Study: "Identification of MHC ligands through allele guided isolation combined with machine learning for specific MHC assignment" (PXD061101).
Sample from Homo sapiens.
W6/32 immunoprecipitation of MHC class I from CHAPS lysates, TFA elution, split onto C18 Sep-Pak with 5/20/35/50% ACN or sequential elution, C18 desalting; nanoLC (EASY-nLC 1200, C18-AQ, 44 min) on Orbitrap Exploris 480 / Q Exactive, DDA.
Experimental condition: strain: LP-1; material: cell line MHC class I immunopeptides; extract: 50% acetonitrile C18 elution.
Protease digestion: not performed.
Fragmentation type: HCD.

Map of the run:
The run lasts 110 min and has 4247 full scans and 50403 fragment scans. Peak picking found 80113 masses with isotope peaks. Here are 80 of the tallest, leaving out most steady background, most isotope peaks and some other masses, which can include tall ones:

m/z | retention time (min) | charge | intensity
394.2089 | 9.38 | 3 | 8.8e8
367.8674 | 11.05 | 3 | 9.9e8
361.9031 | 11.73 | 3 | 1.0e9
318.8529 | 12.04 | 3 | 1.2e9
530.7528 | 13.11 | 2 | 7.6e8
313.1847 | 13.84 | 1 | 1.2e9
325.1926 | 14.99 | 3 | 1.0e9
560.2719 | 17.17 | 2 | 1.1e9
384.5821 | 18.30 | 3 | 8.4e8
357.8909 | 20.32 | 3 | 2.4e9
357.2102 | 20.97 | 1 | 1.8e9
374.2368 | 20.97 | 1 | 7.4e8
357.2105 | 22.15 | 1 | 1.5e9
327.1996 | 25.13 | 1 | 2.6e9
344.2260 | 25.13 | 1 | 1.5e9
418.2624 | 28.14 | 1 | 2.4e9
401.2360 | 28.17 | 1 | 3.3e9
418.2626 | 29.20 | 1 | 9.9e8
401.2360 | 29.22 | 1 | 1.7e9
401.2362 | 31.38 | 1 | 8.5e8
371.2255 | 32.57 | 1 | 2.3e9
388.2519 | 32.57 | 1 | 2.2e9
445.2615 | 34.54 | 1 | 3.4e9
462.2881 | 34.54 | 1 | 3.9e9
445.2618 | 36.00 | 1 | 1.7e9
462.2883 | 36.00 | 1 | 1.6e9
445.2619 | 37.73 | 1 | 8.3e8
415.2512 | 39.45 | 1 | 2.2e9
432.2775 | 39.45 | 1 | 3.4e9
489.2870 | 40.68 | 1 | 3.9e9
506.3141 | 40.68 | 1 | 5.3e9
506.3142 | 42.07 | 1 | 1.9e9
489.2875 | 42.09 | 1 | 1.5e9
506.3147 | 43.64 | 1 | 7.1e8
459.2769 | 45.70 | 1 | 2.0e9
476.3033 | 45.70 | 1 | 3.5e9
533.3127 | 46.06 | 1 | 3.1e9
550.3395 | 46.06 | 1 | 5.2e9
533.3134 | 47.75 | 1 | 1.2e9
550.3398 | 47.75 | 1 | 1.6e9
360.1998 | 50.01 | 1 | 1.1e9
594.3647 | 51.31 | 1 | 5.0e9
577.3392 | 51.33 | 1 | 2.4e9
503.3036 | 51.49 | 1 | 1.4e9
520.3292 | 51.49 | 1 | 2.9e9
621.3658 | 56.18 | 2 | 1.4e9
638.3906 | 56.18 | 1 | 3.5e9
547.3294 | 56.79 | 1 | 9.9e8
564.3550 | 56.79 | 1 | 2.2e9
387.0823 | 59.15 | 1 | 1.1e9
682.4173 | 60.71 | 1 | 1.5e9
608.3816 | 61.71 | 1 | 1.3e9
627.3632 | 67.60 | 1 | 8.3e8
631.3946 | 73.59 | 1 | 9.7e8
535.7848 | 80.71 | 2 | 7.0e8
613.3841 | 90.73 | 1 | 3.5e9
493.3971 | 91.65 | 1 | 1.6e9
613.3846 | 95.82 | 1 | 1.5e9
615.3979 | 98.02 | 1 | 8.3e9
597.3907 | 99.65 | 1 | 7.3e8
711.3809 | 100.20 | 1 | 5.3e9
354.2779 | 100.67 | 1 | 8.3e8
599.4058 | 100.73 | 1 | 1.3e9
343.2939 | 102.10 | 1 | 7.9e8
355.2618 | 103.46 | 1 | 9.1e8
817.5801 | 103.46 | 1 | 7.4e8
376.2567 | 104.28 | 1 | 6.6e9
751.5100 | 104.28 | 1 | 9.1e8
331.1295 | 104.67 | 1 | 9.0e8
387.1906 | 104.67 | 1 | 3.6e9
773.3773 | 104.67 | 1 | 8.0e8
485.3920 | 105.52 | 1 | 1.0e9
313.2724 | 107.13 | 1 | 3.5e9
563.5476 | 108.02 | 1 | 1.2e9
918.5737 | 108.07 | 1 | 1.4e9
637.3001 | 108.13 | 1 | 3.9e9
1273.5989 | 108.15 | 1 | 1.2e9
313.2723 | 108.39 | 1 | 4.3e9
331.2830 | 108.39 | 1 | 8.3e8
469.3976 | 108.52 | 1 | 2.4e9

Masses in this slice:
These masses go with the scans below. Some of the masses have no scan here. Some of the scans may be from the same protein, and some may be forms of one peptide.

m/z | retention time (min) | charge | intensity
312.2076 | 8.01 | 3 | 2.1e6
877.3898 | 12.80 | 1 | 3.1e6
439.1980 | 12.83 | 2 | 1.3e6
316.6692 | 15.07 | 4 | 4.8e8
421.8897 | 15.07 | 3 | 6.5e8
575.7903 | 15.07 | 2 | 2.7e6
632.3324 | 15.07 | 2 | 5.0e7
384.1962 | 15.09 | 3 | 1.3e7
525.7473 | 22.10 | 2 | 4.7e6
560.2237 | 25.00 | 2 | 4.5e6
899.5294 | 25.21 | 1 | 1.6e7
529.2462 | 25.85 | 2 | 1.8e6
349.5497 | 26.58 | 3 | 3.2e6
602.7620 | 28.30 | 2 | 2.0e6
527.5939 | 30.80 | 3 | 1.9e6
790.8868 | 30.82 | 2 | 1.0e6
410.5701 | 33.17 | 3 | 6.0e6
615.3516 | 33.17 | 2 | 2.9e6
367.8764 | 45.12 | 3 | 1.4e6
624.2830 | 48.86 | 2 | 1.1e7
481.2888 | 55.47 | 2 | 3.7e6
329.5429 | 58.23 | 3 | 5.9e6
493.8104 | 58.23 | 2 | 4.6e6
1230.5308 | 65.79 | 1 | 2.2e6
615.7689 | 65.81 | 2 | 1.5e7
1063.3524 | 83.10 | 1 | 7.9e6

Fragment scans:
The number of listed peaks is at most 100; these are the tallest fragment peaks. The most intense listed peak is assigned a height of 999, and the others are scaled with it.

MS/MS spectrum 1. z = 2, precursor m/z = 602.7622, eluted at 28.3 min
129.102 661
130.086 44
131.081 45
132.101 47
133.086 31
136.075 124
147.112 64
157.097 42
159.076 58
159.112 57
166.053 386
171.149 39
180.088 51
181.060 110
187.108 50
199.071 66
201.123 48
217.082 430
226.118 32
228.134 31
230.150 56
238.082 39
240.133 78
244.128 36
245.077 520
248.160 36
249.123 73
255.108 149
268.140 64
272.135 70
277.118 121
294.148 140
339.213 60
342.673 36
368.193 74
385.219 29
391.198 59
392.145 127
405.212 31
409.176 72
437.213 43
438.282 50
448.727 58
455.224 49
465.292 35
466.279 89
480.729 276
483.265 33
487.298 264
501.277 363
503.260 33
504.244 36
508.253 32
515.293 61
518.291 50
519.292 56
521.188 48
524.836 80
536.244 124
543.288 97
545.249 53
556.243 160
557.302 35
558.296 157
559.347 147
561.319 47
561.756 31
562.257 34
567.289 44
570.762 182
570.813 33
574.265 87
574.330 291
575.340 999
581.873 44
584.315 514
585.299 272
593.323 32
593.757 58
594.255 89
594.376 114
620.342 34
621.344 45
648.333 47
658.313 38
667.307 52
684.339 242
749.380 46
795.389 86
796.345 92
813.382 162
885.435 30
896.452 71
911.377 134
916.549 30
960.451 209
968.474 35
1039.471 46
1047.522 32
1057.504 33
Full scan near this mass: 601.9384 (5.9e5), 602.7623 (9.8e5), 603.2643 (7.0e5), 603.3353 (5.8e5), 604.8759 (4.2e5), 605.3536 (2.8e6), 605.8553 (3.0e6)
Assigned peaks: 166.05 [y1 +M[+15.9949]] | 294.15 [y2 +K] | 409.18 [y3 +D] | 556.24 [y4 +F] | 684.34 [y5 +K] | 342.67 [y5^2] | 813.38 [y6 +E] | 960.45 [y7 +F] | 480.73 [y7^2] | 545.25 [y8^2 +E] | 245.08 [b2 +DE] | 392.15 [b3 +F] | 521.19 [b4 +E] | 796.35 [b6 +KF] | 911.38 [b7 +D] | 1039.47 [b8 +K] | 230.15 [y2-CH4SO] | 277.12 [y2-NH3] | 620.34 [y5-CH4SO] | 667.31 [y5-NH3] | 749.38 [y6-CH4SO] | 896.45 [y7-CH4SO] | 448.73 [y7-CH4SO^2] | 536.24 [y8-H2O^2] | 217.08 [a2] | 570.76 [prec-CH4SO^2] | 593.76 [prec-H2O^2] | 594.26 [prec-NH3^2] | 391.20 [int KFD] | 405.21 [int FEK] | 519.29 [int KFDK]
Interpretation: DEFEKFDKM[+15.9949]
Estimated probability: 99%
Source protein: ATP-dependent RNA helicase DHX33 (DHX33, Q9H6R0)

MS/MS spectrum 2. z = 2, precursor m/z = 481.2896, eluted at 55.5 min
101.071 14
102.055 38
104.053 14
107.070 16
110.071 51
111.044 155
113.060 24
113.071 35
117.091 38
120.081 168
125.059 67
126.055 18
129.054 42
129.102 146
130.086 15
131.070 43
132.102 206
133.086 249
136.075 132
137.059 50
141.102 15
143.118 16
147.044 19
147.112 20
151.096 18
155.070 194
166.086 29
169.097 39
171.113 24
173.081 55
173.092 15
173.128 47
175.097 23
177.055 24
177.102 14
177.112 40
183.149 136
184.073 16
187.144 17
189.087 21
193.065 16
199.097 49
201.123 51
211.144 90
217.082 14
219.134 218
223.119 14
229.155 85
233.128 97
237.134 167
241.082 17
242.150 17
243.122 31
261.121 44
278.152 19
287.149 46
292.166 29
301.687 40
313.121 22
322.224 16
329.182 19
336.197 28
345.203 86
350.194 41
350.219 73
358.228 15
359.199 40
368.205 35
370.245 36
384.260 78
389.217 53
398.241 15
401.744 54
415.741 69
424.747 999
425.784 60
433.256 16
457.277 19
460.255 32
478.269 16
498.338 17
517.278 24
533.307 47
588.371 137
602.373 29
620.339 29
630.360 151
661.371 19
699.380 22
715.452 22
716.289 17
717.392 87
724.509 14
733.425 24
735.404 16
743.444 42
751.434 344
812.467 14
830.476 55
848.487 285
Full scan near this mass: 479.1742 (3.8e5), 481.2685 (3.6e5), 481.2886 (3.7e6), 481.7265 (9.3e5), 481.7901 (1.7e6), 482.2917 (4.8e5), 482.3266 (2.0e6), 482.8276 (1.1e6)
Assigned peaks: 132.10 [y1 +L] | 219.13 [y2 +S] | 588.37 [y6] | 751.43 [y7 +Y] | 848.49 [y8 +P] | 424.75 [y8^2] | 211.14 [b2 +LP] | 630.36 [b6] | 743.44 [b7 +L] | 830.48 [b8 +S] | 415.74 [b8^2] | 201.12 [y2-H2O] | 733.43 [y7-H2O] | 812.47 [b8-H2O] | 183.15 [a2] | 715.45 [a7] | 143.12 [int GL-CO] | 171.11 [int GL] | 233.13 [int PY-CO] | 242.15 [int AGL] | 261.12 [int PY] | 292.17 [int YK] | 329.18 [int AGLS] | 370.25 [int KAGL] | 389.22 [int PYK] | 460.26 [int PYKA] | 517.28 [int PYKAG] | 136.08 [Imm-Y]
Interpretation: LPYKAGLSL
Estimated probability: 99%
Source protein: Arf-GAP with Rho-GAP domain, ANK repeat and PH domain-containing protein 1 (ARAP1, Q96P48)

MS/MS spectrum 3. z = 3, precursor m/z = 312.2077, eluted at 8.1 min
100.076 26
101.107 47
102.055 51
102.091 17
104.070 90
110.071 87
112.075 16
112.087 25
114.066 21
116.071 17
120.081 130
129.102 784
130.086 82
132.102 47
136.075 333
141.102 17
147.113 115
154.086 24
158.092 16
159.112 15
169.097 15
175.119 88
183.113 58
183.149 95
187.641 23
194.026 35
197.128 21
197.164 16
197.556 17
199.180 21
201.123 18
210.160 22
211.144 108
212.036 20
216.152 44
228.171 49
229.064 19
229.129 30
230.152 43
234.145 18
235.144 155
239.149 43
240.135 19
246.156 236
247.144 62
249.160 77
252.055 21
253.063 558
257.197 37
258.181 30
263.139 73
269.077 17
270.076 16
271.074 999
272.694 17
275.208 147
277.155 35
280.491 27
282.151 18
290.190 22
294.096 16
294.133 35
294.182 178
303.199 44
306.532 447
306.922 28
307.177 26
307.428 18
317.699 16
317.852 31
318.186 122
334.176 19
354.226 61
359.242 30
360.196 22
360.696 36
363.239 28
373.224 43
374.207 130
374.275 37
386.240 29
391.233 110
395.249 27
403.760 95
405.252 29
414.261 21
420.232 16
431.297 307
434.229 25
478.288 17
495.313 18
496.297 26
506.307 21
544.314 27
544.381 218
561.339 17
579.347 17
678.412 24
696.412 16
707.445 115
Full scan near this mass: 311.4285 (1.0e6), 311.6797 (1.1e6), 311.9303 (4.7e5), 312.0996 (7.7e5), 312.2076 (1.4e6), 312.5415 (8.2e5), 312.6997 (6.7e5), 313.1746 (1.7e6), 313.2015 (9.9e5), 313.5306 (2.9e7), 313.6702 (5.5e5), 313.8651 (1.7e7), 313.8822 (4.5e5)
Assigned peaks: 147.11 [y1 +K] | 275.21 [y2 +K] | 374.28 [y3 +V] | 187.64 [y3^2] | 431.30 [y4 +G] | 216.15 [y4^2] | 544.38 [y5 +L] | 272.69 [y5^2] | 707.45 [y6 +Y] | 354.23 [y6^2] | 403.76 [y7^2 +V] | 228.17 [b2 +KV] | 391.23 [b3 +Y] | 561.34 [b5 +LG] | 129.10 [y1-H2O] | 130.09 [y1-NH3] | 257.20 [y2-H2O] | 258.18 [y2-NH3] | 395.25 [y7-NH3^2] | 210.16 [b2-H2O] | 211.14 [b2-NH3] | 373.22 [b3-H2O] | 374.21 [b3-NH3] | 544.31 [b5-NH3] | 386.24 [b7-NH3^2] | 101.11 [a1] | 363.24 [a3] | 306.53 [prec-NH3^3] | 334.18 [int YLG] | 136.08 [Imm-Y]
Interpretation: KVYLGVKK
Estimated probability: 99%
Source protein: Arf-GAP with Rho-GAP domain, ANK repeat and PH domain-containing protein 1 (ARAP1, Q96P48)

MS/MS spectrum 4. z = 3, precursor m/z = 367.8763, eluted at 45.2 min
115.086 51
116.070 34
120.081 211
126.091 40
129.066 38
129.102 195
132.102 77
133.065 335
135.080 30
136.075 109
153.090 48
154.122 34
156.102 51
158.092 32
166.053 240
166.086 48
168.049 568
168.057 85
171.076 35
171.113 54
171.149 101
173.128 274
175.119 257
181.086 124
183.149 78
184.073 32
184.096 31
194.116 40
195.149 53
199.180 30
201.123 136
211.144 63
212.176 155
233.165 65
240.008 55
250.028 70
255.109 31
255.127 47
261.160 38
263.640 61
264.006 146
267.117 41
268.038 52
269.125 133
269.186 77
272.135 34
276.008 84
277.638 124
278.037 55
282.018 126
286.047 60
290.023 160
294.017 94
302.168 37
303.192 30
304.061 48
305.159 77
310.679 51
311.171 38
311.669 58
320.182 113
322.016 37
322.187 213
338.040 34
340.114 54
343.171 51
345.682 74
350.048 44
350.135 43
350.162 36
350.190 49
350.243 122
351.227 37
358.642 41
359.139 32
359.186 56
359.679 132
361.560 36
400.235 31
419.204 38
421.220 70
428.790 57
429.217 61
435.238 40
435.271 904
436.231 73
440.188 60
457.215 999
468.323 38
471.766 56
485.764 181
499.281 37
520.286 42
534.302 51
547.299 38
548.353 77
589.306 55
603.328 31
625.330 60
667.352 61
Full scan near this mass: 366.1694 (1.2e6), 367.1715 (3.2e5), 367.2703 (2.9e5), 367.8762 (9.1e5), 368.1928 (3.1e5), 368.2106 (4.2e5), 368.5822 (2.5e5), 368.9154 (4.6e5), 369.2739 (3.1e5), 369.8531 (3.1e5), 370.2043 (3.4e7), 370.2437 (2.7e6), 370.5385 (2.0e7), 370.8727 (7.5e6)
Assigned peaks: 175.12 [y1 +R] | 322.19 [y2 +F] | 435.27 [y3 +L] | 548.35 [y4 +L] | 343.17 [b3 +DAR] | 457.22 [b4 +N] | 277.64 [b5^2 +P] | 667.35 [b6 +L] | 158.09 [y1-NH3] | 305.16 [y2-NH3] | 440.19 [b4-NH3] | 269.13 [b5-NH3^2] | 429.22 [a4] | 120.08 [Imm-F]
Interpretation: DARNPLLFR
Estimated probability: 98%
Source protein: Large subunit GTPase 1 homolog (LSG1, Q9H089)

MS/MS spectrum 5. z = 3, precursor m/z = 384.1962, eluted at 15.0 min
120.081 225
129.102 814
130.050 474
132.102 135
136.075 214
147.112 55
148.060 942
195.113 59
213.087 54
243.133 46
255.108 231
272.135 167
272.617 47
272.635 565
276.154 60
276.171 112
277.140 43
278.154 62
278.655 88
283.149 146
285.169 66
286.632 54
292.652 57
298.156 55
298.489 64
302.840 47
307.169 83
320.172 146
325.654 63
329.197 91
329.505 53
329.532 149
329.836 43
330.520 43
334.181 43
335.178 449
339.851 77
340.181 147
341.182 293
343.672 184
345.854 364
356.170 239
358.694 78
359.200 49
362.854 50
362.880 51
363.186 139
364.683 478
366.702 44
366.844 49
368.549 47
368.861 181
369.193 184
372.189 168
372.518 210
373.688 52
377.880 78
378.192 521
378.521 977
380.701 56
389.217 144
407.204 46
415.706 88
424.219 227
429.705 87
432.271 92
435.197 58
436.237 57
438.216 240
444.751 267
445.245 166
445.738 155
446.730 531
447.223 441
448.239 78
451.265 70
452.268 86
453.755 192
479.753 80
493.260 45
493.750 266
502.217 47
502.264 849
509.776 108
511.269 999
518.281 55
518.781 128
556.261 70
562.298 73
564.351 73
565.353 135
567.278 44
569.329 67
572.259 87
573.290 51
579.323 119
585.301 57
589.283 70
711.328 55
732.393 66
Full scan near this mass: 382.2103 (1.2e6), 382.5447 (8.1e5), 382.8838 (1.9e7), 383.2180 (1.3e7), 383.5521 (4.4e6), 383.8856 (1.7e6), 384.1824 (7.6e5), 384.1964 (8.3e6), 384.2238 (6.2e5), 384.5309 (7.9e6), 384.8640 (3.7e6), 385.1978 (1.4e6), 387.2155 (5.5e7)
Assigned peaks: 148.06 [y1 +E] | 276.15 [y2 +K] | 579.32 [y4 +RF] | 358.69 [y5^2 +H] | 518.28 [y7^2 +RY] | 345.85 [y7^3] | 272.14 [b2 +DR] | 435.20 [b3 +Y] | 572.26 [b4 +H] | 286.63 [b4^2] | 364.68 [b5^2 +R] | 438.22 [b6^2 +F] | 502.26 [b7^2 +K] | 130.05 [y1-H2O] | 562.30 [y4-NH3] | 255.11 [b2-NH3] | 711.33 [b5-NH3] | 356.17 [b5-NH3^2] | 429.71 [b6-NH3^2] | 493.26 [b7-H2O^2] | 493.75 [b7-NH3^2] | 407.20 [a3] | 378.19 [prec-H2O^3] | 378.52 [prec-NH3^3] | 432.27 [int RFK] | 569.33 [int HRFK] | 120.08 [Imm-F] | 136.08 [Imm-Y]
Interpretation: DRYHRFKE
Estimated probability: 99%
Source protein: Spectrin alpha chain, non-erythrocytic 1 (SPTAN1, Q13813)

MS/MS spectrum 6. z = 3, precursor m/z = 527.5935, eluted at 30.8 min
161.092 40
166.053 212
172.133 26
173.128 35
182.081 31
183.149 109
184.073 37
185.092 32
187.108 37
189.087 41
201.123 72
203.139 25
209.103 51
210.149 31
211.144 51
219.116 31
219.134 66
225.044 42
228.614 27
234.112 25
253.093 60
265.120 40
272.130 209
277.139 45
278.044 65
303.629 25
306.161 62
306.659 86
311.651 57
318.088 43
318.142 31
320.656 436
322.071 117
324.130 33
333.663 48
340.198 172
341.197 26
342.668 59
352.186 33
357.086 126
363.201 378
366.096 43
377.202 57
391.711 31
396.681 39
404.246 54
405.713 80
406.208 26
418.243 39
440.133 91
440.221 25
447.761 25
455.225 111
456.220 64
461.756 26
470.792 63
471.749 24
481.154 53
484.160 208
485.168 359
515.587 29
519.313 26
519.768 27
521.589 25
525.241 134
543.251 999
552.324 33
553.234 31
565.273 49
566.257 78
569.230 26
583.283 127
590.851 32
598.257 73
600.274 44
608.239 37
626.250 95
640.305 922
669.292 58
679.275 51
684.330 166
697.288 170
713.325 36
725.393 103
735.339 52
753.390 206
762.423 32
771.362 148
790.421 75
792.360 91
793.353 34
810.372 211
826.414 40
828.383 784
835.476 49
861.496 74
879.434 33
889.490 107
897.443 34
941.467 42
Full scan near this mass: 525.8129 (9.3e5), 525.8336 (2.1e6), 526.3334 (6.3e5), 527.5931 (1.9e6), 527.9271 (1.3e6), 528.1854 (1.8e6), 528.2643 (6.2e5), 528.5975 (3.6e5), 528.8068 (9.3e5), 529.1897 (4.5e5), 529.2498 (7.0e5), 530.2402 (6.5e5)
Assigned peaks: 203.14 [y2 +AL] | 340.20 [y3 +H] | 455.23 [y4 +D] | 583.28 [y5 +Q] | 684.33 [y6 +T] | 342.67 [y6^2] | 771.36 [y7 +S] | 828.38 [y8 +G] | 941.47 [y9 +L] | 519.77 [y10^2 +P] | 185.09 [b2 +SP] | 341.20 [b3 +R] | 543.25 [b5 +SD] | 272.13 [b5^2] | 640.31 [b6 +P] | 320.66 [b6^2] | 753.39 [b7 +L] | 377.20 [b7^2] | 405.71 [b8^2 +G] | 897.44 [b9 +S] | 565.27 [y5-H2O] | 566.26 [y5-NH3] | 333.66 [y6-H2O^2] | 810.37 [y8-H2O] | 525.24 [b5-H2O] | 311.65 [b6-H2O^2] | 879.43 [b9-H2O] | 440.22 [b9-H2O^2] | 725.39 [a7] | 521.59 [prec-H2O^3] | 161.09 [int ST-CO] | 183.15 [int PL-CO] | 189.09 [int ST] | 209.10 [int HA] | 211.14 [int PL] | 253.09 [int DH] | 324.13 [int DHA] | 456.22 [int PRSD]
Interpretation: SPRSDPLGSTQDHAL
Estimated probability: 99%
Source protein: Zinc finger MYM-type protein 4 (ZMYM4, Q5VZL5)

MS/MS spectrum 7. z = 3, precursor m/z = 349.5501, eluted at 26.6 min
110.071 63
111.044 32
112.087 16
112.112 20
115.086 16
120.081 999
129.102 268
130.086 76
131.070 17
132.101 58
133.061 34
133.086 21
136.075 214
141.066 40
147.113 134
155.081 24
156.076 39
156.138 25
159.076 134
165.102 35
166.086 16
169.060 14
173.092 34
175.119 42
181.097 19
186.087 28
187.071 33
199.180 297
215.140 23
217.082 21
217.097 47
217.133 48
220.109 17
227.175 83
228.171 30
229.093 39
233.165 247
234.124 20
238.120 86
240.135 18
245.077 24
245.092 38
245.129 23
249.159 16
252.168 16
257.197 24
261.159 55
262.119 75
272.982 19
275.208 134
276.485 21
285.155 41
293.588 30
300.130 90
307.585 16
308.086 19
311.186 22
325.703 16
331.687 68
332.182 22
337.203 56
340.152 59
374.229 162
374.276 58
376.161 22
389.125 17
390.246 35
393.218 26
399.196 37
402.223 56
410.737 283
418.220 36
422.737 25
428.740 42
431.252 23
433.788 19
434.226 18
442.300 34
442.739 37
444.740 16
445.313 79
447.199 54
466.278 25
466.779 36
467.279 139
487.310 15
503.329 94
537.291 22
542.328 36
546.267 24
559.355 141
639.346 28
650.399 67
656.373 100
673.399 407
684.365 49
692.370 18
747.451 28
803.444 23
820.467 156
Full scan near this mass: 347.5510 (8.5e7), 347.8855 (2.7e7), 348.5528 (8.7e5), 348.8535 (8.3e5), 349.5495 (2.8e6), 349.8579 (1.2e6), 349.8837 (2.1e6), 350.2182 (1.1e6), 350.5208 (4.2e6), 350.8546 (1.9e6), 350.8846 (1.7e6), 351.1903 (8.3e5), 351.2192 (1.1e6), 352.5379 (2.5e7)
Assigned peaks: 147.11 [y1 +K] | 275.21 [y2 +K] | 374.28 [y3 +V] | 445.31 [y4 +A] | 559.36 [y5 +N] | 673.40 [y6 +N] | 337.20 [y6^2] | 820.47 [y7 +F] | 410.74 [y7^2] | 467.28 [y8^2 +L] | 227.18 [b2 +IL] | 129.10 [y1-H2O] | 130.09 [y1-NH3] | 257.20 [y2-H2O] | 542.33 [y5-NH3] | 656.37 [y6-NH3] | 803.44 [y7-NH3] | 402.22 [y7-NH3^2] | 199.18 [a2] | 186.09 [int NA] | 228.17 [int VK] | 229.09 [int NN] | 233.17 [int LF-CO] | 234.12 [int FN-CO] | 261.16 [int LF] | 262.12 [int FN] | 285.16 [int NAV] | 300.13 [int NNA] | 376.16 [int FNN] | 399.20 [int NNAV] | 447.20 [int FNNA] | 120.08 [Imm-F]
Interpretation: ILFNNAVKK
Estimated probability: 99%
Source protein: Asparagine synthetase [glutamine-hydrolyzing] (ASNS, P08243)
Looks chimeric with: DANPFLSKR, 3+, precursor 349.86. Ions: 175.12 [y1] | 187.07 [b2] | 390.25 [y3] | 503.33 [y4] | 650.40 [y5] | 747.45 [y6]

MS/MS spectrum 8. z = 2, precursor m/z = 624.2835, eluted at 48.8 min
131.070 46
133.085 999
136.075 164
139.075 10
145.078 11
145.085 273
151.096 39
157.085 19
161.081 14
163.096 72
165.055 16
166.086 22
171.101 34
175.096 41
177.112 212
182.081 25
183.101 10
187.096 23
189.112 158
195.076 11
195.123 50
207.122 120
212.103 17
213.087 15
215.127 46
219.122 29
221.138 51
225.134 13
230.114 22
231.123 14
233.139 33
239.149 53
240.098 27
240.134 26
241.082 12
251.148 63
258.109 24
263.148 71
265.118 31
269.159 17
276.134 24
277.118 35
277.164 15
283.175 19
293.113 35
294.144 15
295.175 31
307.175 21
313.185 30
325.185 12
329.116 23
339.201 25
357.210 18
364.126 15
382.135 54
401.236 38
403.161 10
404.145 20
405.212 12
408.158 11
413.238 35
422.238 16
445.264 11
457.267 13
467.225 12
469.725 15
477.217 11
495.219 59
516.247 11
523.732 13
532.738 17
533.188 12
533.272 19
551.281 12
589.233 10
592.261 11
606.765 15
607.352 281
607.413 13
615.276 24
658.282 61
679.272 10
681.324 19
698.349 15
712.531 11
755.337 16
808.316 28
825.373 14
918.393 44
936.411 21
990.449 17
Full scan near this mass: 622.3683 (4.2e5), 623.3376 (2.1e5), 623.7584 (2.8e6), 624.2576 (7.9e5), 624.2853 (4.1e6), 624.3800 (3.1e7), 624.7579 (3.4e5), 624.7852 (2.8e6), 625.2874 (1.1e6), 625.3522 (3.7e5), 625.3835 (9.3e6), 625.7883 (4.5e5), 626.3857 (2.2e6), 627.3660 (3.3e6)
Assigned peaks: 166.09 [y1 +F] | 294.14 [y2 +Q] | 422.24 [y3 +K] | 551.28 [y4 +E] | 698.35 [y5 +F] | 990.45 [y7 +YE] | 258.11 [b2 +QE] | 276.13 [y2-H2O] | 277.12 [y2-NH3] | 405.21 [y3-NH3] | 533.27 [y4-H2O] | 681.32 [y5-NH3] | 240.10 [b2-H2O] | 241.08 [b2-NH3] | 403.16 [b3-H2O] | 404.15 [b3-NH3] | 533.19 [b4-NH3] | 679.27 [b5-H2O] | 808.32 [b6-H2O] | 936.41 [b7-H2O] | 532.74 [b8-H2O^2] | 230.11 [a2] | 615.28 [prec-H2O^2] | 136.08 [Imm-Y]
Interpretation: QEYEFEKQF
Estimated probability: 90%
Source protein: Very long chain fatty acid elongase 6 (ELOVL6, Q9H5J4)
Looks chimeric with: DEHIYPYM[+15.9949]Y, 2+, precursor 623.76. Ions: 182.08 [y1] | 329.12 [y2] | 382.14 [b3] | 495.22 [b4] | 589.23 [y4] | 658.28 [b5] | 755.34 [b6] | 918.39 [b7]

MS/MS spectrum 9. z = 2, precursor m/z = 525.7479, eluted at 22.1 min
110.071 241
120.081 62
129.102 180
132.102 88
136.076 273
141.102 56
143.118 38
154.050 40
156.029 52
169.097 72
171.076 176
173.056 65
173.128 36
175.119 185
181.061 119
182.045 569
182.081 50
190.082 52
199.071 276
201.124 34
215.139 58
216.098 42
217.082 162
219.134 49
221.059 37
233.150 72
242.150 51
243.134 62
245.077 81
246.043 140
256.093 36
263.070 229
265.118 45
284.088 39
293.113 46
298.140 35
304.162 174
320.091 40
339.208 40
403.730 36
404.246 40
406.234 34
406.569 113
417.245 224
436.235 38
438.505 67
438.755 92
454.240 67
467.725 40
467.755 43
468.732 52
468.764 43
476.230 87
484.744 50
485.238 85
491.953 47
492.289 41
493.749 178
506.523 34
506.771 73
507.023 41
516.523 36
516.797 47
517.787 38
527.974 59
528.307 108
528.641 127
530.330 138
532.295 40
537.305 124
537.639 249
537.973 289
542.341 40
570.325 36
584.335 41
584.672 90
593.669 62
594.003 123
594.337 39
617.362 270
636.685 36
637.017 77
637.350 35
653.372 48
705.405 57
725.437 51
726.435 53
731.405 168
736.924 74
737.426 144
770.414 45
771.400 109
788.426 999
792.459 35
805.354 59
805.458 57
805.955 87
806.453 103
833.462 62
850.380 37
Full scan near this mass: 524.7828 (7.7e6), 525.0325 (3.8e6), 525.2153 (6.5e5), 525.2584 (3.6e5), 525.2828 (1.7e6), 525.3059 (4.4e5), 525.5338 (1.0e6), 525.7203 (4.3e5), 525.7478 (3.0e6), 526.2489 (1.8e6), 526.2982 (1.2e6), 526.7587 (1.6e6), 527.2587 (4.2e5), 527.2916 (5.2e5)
Assigned peaks: 175.12 [y1 +R] | 304.16 [y2 +E] | 417.25 [y3 +I] | 530.33 [y4 +L] | 617.36 [y5 +S] | 731.41 [y6 +N] | 788.43 [y7 +G] | 263.07 [b2 +DM[+15.9949]] | 320.09 [b3 +G] | 770.41 [y7-H2O] | 771.40 [y7-NH3] | 199.07 [b2-CH4SO] | 256.09 [b3-CH4SO] | 493.75 [prec-CH4SO^2]
Interpretation: DM[+15.9949]GNSLIER
Estimated probability: 99%
Source protein: Spectrin alpha chain, non-erythrocytic 1 (SPTAN1, Q13813)

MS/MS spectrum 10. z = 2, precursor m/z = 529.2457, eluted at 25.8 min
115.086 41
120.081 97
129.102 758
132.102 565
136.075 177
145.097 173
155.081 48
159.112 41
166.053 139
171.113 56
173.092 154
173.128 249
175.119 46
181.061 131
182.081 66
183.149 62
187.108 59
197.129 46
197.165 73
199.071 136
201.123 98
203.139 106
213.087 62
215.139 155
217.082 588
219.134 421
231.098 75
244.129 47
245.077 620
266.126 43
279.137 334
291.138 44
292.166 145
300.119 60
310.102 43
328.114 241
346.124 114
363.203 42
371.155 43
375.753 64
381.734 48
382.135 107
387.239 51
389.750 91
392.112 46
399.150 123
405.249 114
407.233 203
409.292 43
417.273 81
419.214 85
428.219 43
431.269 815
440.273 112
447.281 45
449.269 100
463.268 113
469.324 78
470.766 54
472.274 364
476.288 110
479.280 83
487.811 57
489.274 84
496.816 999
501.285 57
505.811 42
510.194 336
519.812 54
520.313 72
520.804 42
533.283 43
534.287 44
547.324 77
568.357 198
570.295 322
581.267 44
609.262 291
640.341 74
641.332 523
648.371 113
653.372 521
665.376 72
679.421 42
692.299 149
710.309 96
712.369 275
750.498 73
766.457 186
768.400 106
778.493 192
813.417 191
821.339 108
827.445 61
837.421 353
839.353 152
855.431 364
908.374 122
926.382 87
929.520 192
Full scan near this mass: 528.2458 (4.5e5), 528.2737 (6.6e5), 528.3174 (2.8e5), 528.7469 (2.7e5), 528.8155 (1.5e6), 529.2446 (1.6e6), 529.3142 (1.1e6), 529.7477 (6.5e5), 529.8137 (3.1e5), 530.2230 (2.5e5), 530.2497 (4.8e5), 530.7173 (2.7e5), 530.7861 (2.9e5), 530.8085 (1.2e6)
Assigned peaks: 132.10 [y1 +I] | 219.13 [y2 +S] | 813.42 [y7] | 245.08 [b2 +DE] | 382.14 [b3 +H] | 510.19 [b4 +Q] | 609.26 [b5 +V] | 710.31 [b6 +T] | 839.35 [b7 +E] | 926.38 [b8 +S] | 201.12 [y2-H2O] | 692.30 [b6-H2O] | 821.34 [b7-H2O] | 908.37 [b8-H2O] | 217.08 [a2] | 581.27 [a5]
Interpretation: DEHQVTESI
Estimated probability: 95%
Source protein: Zinc finger and BTB domain-containing protein 43 (ZBTB43, O43298)

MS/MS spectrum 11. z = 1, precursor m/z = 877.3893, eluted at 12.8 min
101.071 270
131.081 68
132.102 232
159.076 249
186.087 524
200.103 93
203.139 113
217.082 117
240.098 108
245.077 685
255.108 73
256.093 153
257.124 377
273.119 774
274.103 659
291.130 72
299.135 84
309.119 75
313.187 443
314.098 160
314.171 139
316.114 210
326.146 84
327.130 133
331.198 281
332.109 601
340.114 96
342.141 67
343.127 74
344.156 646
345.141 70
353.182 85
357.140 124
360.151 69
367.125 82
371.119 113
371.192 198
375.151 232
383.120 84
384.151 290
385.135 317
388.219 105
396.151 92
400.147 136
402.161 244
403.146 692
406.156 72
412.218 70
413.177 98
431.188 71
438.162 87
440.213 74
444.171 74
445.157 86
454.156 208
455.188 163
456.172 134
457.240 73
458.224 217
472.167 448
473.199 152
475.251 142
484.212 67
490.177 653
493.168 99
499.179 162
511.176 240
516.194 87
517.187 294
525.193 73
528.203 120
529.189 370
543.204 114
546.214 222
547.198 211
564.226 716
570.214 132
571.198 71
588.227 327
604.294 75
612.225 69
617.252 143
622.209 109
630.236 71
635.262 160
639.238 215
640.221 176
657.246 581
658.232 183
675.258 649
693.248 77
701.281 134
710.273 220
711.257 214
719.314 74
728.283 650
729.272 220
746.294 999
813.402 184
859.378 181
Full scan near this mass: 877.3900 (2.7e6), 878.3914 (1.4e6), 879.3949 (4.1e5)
Assigned peaks: 132.10 [y1 +L] | 203.14 [y2 +A] | 331.20 [y3 +Q] | 388.22 [y4 +G] | 475.25 [y5 +S] | 604.29 [y6 +E] | 719.31 [y7 +D] | 159.08 [b2 +SA] | 274.10 [b3 +D] | 403.15 [b4 +E] | 490.18 [b5 +S] | 547.20 [b6 +G] | 675.26 [b7 +Q] | 746.29 [b8 +A] | 313.19 [y3-H2O] | 371.19 [y4-NH3] | 457.24 [y5-H2O] | 458.22 [y5-NH3] | 385.14 [b4-H2O] | 472.17 [b5-H2O] | 529.19 [b6-H2O] | 657.25 [b7-H2O] | 658.23 [b7-NH3] | 728.28 [b8-H2O] | 729.27 [b8-NH3] | 131.08 [a2] | 375.15 [a4] | 859.38 [prec-H2O] | 255.11 [int SGQ-H2O] | 257.12 [int GQA] | 273.12 [int SGQ] | 314.10 [int DES-H2O] | 316.11 [int ADE] | 332.11 [int DES] | 344.16 [int SGQA] | 402.16 [int ESGQ] | 101.07 [Imm-Q]
Interpretation: SADESGQAL
Estimated probability: 99%
Source protein: Spectrin alpha chain, non-erythrocytic 1 (SPTAN1, Q13813)

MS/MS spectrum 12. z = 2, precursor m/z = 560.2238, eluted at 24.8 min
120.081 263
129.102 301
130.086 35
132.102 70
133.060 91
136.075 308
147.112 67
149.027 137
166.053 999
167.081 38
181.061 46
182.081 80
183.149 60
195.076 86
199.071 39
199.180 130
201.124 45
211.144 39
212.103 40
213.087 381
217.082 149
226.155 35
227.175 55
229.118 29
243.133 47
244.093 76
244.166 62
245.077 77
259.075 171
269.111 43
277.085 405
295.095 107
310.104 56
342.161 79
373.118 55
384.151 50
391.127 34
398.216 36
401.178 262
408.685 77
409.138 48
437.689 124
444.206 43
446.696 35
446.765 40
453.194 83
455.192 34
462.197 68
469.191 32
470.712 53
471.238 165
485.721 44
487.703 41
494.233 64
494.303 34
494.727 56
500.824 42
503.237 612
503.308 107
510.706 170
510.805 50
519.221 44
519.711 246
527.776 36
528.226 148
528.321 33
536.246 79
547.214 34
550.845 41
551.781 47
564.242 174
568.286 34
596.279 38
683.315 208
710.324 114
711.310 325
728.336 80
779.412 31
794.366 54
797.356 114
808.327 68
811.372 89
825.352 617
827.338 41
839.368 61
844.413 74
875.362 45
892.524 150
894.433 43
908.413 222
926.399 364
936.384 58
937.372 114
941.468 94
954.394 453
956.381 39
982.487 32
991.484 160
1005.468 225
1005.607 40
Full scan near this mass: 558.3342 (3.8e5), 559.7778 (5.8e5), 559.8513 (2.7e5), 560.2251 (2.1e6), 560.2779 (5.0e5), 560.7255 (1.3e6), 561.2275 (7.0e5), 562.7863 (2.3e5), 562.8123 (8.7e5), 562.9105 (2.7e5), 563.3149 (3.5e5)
Assigned peaks: 166.05 [y1 +M[+15.9949]] | 295.10 [y2 +E] | 409.14 [y3 +N] | 245.08 [b2 +DE] | 401.18 [b3 +R] | 564.24 [b4 +Y] | 711.31 [b5 +F] | 825.35 [b6 +N] | 954.39 [b7 +E] | 277.09 [y2-H2O] | 391.13 [y3-H2O] | 811.37 [y6-CH4SO] | 384.15 [b3-NH3] | 547.21 [b4-NH3] | 808.33 [b6-NH3] | 936.38 [b7-H2O] | 937.37 [b7-NH3] | 469.19 [b7-NH3^2] | 217.08 [a2] | 536.25 [a4] | 683.32 [a5] | 797.36 [a6] | 926.40 [a7] | 528.23 [prec-CH4SO^2] | 596.28 [int ERYF] | 120.08 [Imm-F] | 136.08 [Imm-Y]
Interpretation: DERYFNEM[+15.9949]
Estimated probability: 99%
Source protein: Coiled-coil domain-containing protein 6 (CCDC6, Q16204)

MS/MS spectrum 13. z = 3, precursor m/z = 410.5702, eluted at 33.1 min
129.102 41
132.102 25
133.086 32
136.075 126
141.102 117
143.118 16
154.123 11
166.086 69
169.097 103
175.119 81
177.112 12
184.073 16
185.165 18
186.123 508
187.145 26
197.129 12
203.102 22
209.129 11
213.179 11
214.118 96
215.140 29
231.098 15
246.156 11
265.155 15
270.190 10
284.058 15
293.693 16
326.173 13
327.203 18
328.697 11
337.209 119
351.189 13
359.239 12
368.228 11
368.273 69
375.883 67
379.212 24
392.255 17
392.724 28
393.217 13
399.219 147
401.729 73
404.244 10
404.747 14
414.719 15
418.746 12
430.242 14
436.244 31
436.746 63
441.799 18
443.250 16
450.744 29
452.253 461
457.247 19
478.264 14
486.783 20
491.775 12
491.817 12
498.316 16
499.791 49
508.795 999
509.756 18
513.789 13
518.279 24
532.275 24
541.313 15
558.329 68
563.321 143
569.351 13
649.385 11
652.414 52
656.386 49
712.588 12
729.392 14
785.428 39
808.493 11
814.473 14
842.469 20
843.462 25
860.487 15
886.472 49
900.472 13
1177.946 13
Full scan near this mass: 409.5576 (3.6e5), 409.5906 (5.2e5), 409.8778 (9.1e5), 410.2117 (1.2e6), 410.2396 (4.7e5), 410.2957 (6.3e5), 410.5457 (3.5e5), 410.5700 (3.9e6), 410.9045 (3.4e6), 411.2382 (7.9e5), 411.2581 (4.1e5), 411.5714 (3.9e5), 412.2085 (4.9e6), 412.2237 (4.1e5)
Assigned peaks: 175.12 [y1 +R] | 246.16 [y2 +A] | 359.24 [y3 +I] | 293.69 [y5^2 +AR] | 337.21 [y6^2 +S] | 401.73 [y7^2 +E] | 452.25 [y8^2 +T] | 508.80 [y9^2 +L] | 558.33 [y10^2 +V] | 214.12 [b2 +NV] | 327.20 [b3 +L] | 498.32 [y4-NH3] | 569.35 [y5-NH3] | 656.39 [y6-NH3] | 328.70 [y6-NH3^2] | 785.43 [y7-NH3] | 392.72 [y7-H2O^2] | 393.22 [y7-NH3^2] | 886.47 [y8-NH3] | 443.25 [y8-H2O^2] | 499.79 [y9-H2O^2] | 186.12 [a2] | 187.15 [int LT-CO] | 197.13 [int LT-H2O] | 203.10 [int TE-CO] | 215.14 [int LT] | 231.10 [int TE] | 270.19 [int RI]
Interpretation: NVLTESARIAR
Estimated probability: 99%
Source protein: Glutamine amidotransferase-like class 1 domain-containing protein 3, mitochondrial (GATD3, P0DPI2)

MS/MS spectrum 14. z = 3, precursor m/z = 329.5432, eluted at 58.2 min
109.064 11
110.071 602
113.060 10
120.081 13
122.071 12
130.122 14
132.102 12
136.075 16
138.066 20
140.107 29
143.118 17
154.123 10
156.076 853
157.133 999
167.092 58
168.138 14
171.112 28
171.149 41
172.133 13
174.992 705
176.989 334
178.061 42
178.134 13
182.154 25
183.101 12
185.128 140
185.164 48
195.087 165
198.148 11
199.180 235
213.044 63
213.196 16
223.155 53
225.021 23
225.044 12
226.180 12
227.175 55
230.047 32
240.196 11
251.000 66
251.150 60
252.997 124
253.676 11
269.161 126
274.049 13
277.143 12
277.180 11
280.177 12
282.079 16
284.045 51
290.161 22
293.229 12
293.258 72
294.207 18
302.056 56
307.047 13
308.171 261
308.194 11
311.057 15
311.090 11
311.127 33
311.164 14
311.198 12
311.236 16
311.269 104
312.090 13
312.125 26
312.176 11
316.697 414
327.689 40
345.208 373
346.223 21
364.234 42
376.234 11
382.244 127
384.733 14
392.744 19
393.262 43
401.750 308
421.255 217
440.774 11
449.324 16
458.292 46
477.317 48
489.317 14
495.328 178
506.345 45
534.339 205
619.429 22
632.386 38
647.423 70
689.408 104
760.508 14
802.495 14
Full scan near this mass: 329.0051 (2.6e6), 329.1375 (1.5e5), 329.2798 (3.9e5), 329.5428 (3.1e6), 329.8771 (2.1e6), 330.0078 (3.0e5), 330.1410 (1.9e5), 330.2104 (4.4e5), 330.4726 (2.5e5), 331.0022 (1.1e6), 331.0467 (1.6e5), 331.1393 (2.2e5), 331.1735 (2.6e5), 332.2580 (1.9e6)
Assigned peaks: 156.08 [y1 +H] | 269.16 [y2 +L] | 382.24 [y3 +L] | 495.33 [y4 +I] | 632.39 [y5 +H] | 316.70 [y5^2] | 689.41 [y6 +G] | 345.21 [y6^2] | 802.50 [y7 +L] | 401.75 [y7^2] | 458.29 [y8^2 +L] | 185.13 [b2 +AL] | 138.07 [y1-H2O] | 251.15 [y2-H2O] | 364.23 [y3-H2O] | 477.32 [y4-H2O] | 157.13 [a2] | 143.12 [int LG-CO] | 167.09 [int GH-CO] | 171.11 [int LG] | 195.09 [int GH] | 199.18 [int LL-CO] | 227.18 [int LL] | 308.17 [int LGH] | 421.26 [int LLGH] | 110.07 [Imm-H]
Interpretation: ALLGHILLH
Estimated probability: 99%
Source protein: Lysosomal alpha-glucosidase (GAA, P10253)

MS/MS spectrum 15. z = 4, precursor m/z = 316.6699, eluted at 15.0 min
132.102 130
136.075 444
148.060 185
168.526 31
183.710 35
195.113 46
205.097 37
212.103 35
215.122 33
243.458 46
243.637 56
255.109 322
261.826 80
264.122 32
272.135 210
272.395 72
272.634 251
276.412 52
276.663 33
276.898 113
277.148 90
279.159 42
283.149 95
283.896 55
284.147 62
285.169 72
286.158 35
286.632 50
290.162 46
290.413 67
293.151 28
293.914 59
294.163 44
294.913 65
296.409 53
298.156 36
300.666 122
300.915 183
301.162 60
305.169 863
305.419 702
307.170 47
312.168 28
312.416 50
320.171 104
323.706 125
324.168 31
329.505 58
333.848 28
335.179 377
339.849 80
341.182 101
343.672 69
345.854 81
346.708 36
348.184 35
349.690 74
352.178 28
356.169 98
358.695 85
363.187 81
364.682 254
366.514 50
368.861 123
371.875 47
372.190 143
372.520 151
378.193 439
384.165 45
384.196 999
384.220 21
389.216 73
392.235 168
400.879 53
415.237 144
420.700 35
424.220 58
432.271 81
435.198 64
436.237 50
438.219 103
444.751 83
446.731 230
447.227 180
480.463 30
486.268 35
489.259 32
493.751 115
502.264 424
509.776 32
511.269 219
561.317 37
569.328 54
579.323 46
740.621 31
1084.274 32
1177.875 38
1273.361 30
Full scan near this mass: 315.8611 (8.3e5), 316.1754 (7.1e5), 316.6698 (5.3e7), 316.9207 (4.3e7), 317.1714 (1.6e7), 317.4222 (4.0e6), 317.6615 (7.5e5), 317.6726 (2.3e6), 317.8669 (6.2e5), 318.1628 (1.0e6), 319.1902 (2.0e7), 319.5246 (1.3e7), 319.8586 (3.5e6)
Relative to scan 5, the neutral mass is about 113.08 Da heavier. The peaks in common include scan 5's b2, b3, b4^2, b5^2, b6^2 and b7^2. Moved by the same mass, divided by the ion's charge: scan 5's y5^2 to 415.24 (y6^2 here).
Assigned peaks: 132.10 [y1 +L] | 346.71 [y5^2] | 415.24 [y6^2 +H] | 272.14 [b2 +DR] | 435.20 [b3 +Y] | 286.63 [b4^2 +H] | 364.68 [b5^2 +R] | 243.46 [b5^3] | 438.22 [b6^2 +F] | 502.26 [b7^2 +K] | 335.18 [b7^3] | 378.19 [b8^3 +E] | 255.11 [b2-NH3] | 356.17 [b5-NH3^2] | 493.75 [b7-NH3^2] | 312.17 [prec-H2O^4] | 312.42 [prec-NH3^4] | 432.27 [int RFK] | 561.32 [int RFKE] | 569.33 [int HRFK] | 136.08 [Imm-Y]
Interpretation: DRYHRFKEL
Estimated probability: 99%
Source protein: Spectrin alpha chain, non-erythrocytic 1 (SPTAN1, Q13813)

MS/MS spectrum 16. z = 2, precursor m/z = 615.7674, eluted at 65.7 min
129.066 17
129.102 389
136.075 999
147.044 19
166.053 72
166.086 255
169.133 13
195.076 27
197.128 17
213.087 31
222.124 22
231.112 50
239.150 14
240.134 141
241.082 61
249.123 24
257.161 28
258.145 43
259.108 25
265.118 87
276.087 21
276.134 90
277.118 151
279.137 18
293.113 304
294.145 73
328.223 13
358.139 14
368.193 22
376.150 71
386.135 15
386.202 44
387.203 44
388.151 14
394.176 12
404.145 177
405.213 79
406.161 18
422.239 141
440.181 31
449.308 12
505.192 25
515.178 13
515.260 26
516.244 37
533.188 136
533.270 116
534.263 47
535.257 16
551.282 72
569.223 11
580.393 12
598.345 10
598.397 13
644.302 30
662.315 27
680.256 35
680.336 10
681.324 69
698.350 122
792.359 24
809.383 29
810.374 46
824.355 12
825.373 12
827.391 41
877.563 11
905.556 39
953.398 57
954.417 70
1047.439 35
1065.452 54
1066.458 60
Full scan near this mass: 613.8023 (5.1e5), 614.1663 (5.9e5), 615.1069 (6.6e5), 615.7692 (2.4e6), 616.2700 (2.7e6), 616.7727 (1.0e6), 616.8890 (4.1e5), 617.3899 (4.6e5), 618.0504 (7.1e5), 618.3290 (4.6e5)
Against scan 8, the neutral mass is about 17.03 Da lighter. Shared peaks include that scan's y1, y2, y3, y4 and y5. Moved by the same mass: that scan's b2 to 241.08.
Assigned peaks: 166.09 [y1 +F] | 294.15 [y2 +Q] | 422.24 [y3 +K] | 551.28 [y4 +E] | 698.35 [y5 +F] | 827.39 [y6 +E] | 241.08 [b2 +[-17.0265]-QE] | 404.15 [b3 +Y] | 533.19 [b4 +E] | 680.26 [b5 +F] | 1065.45 [b8 +EKQ] | 276.13 [y2-H2O] | 277.12 [y2-NH3] | 405.21 [y3-NH3] | 533.27 [y4-H2O] | 680.34 [y5-H2O] | 681.32 [y5-NH3] | 809.38 [y6-H2O] | 810.37 [y6-NH3] | 386.14 [b3-H2O] | 515.18 [b4-H2O] | 1047.44 [b8-H2O] | 213.09 [a2] | 376.15 [a3] | 505.19 [a4] | 240.13 [int EK-H2O] | 257.16 [int KQ] | 258.15 [int EK] | 265.12 [int EY-CO] | 293.11 [int EY] | 368.19 [int EKQ-H2O] | 386.20 [int EKQ] | 388.15 [int EFE-H2O] | 406.16 [int EFE] | 440.18 [int YEF] | 569.22 [int EYEF] | 136.08 [Imm-Y] | 1066.46 [b8 M+1]
Interpretation: [-17.0265]-QEYEFEKQF
Estimated probability: 99%
Source protein: Very long chain fatty acid elongase 6 (ELOVL6, Q9H5J4)

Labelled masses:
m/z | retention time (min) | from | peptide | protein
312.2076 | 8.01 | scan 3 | KVYLGVKK | ARAP1
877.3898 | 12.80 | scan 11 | SADESGQAL | SPTAN1
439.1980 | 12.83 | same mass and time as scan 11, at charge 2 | SADESGQAL | SPTAN1
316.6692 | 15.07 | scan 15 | DRYHRFKEL | SPTAN1
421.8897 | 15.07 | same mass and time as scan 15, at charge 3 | DRYHRFKEL | SPTAN1
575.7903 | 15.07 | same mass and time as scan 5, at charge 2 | DRYHRFKE | SPTAN1
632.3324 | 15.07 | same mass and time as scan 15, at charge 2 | DRYHRFKEL | SPTAN1
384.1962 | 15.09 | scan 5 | DRYHRFKE | SPTAN1
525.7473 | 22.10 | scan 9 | DM[+15.9949]GNSLIER | SPTAN1
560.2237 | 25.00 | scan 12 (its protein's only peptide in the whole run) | DERYFNEM[+15.9949] | CCDC6 (rests on one peptide)
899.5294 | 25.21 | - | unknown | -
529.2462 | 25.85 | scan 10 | DEHQVTESI | ZBTB43
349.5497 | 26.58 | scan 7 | ILFNNAVKK | ASNS
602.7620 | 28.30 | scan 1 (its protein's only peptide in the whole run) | DEFEKFDKM[+15.9949] | DHX33 (rests on one peptide)
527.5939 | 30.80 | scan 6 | SPRSDPLGSTQDHAL | ZMYM4
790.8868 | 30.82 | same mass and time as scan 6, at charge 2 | SPRSDPLGSTQDHAL | ZMYM4
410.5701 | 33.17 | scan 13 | NVLTESARIAR | GATD3
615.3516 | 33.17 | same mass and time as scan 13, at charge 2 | NVLTESARIAR | GATD3
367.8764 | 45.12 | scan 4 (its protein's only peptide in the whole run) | DARNPLLFR | LSG1 (rests on one peptide)
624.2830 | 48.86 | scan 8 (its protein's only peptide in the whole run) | QEYEFEKQF | ELOVL6 (rests on one peptide)
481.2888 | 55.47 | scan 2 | LPYKAGLSL | ARAP1
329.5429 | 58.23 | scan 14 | ALLGHILLH | GAA
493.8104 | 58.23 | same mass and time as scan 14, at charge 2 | ALLGHILLH | GAA
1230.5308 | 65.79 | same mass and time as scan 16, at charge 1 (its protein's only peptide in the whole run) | [-17.0265]-QEYEFEKQF | ELOVL6 (rests on one peptide)
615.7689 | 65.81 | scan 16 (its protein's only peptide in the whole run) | [-17.0265]-QEYEFEKQF | ELOVL6 (rests on one peptide)
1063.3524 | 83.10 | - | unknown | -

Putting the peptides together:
- Scans 2 and 3: 2 peptides of Arf-GAP with Rho-GAP domain, ANK repeat and PH domain-containing protein 1 (ARAP1, Q96P48). These scans cover residues 868-876 and 1343-1350 of its 1450 residues.
- Scans 5, 9, 11 and 15: 4 peptides of Spectrin alpha chain, non-erythrocytic 1 (SPTAN1, Q13813). These scans cover residues 24-32, 419-427 and 1611-1619 of its 2472 residues.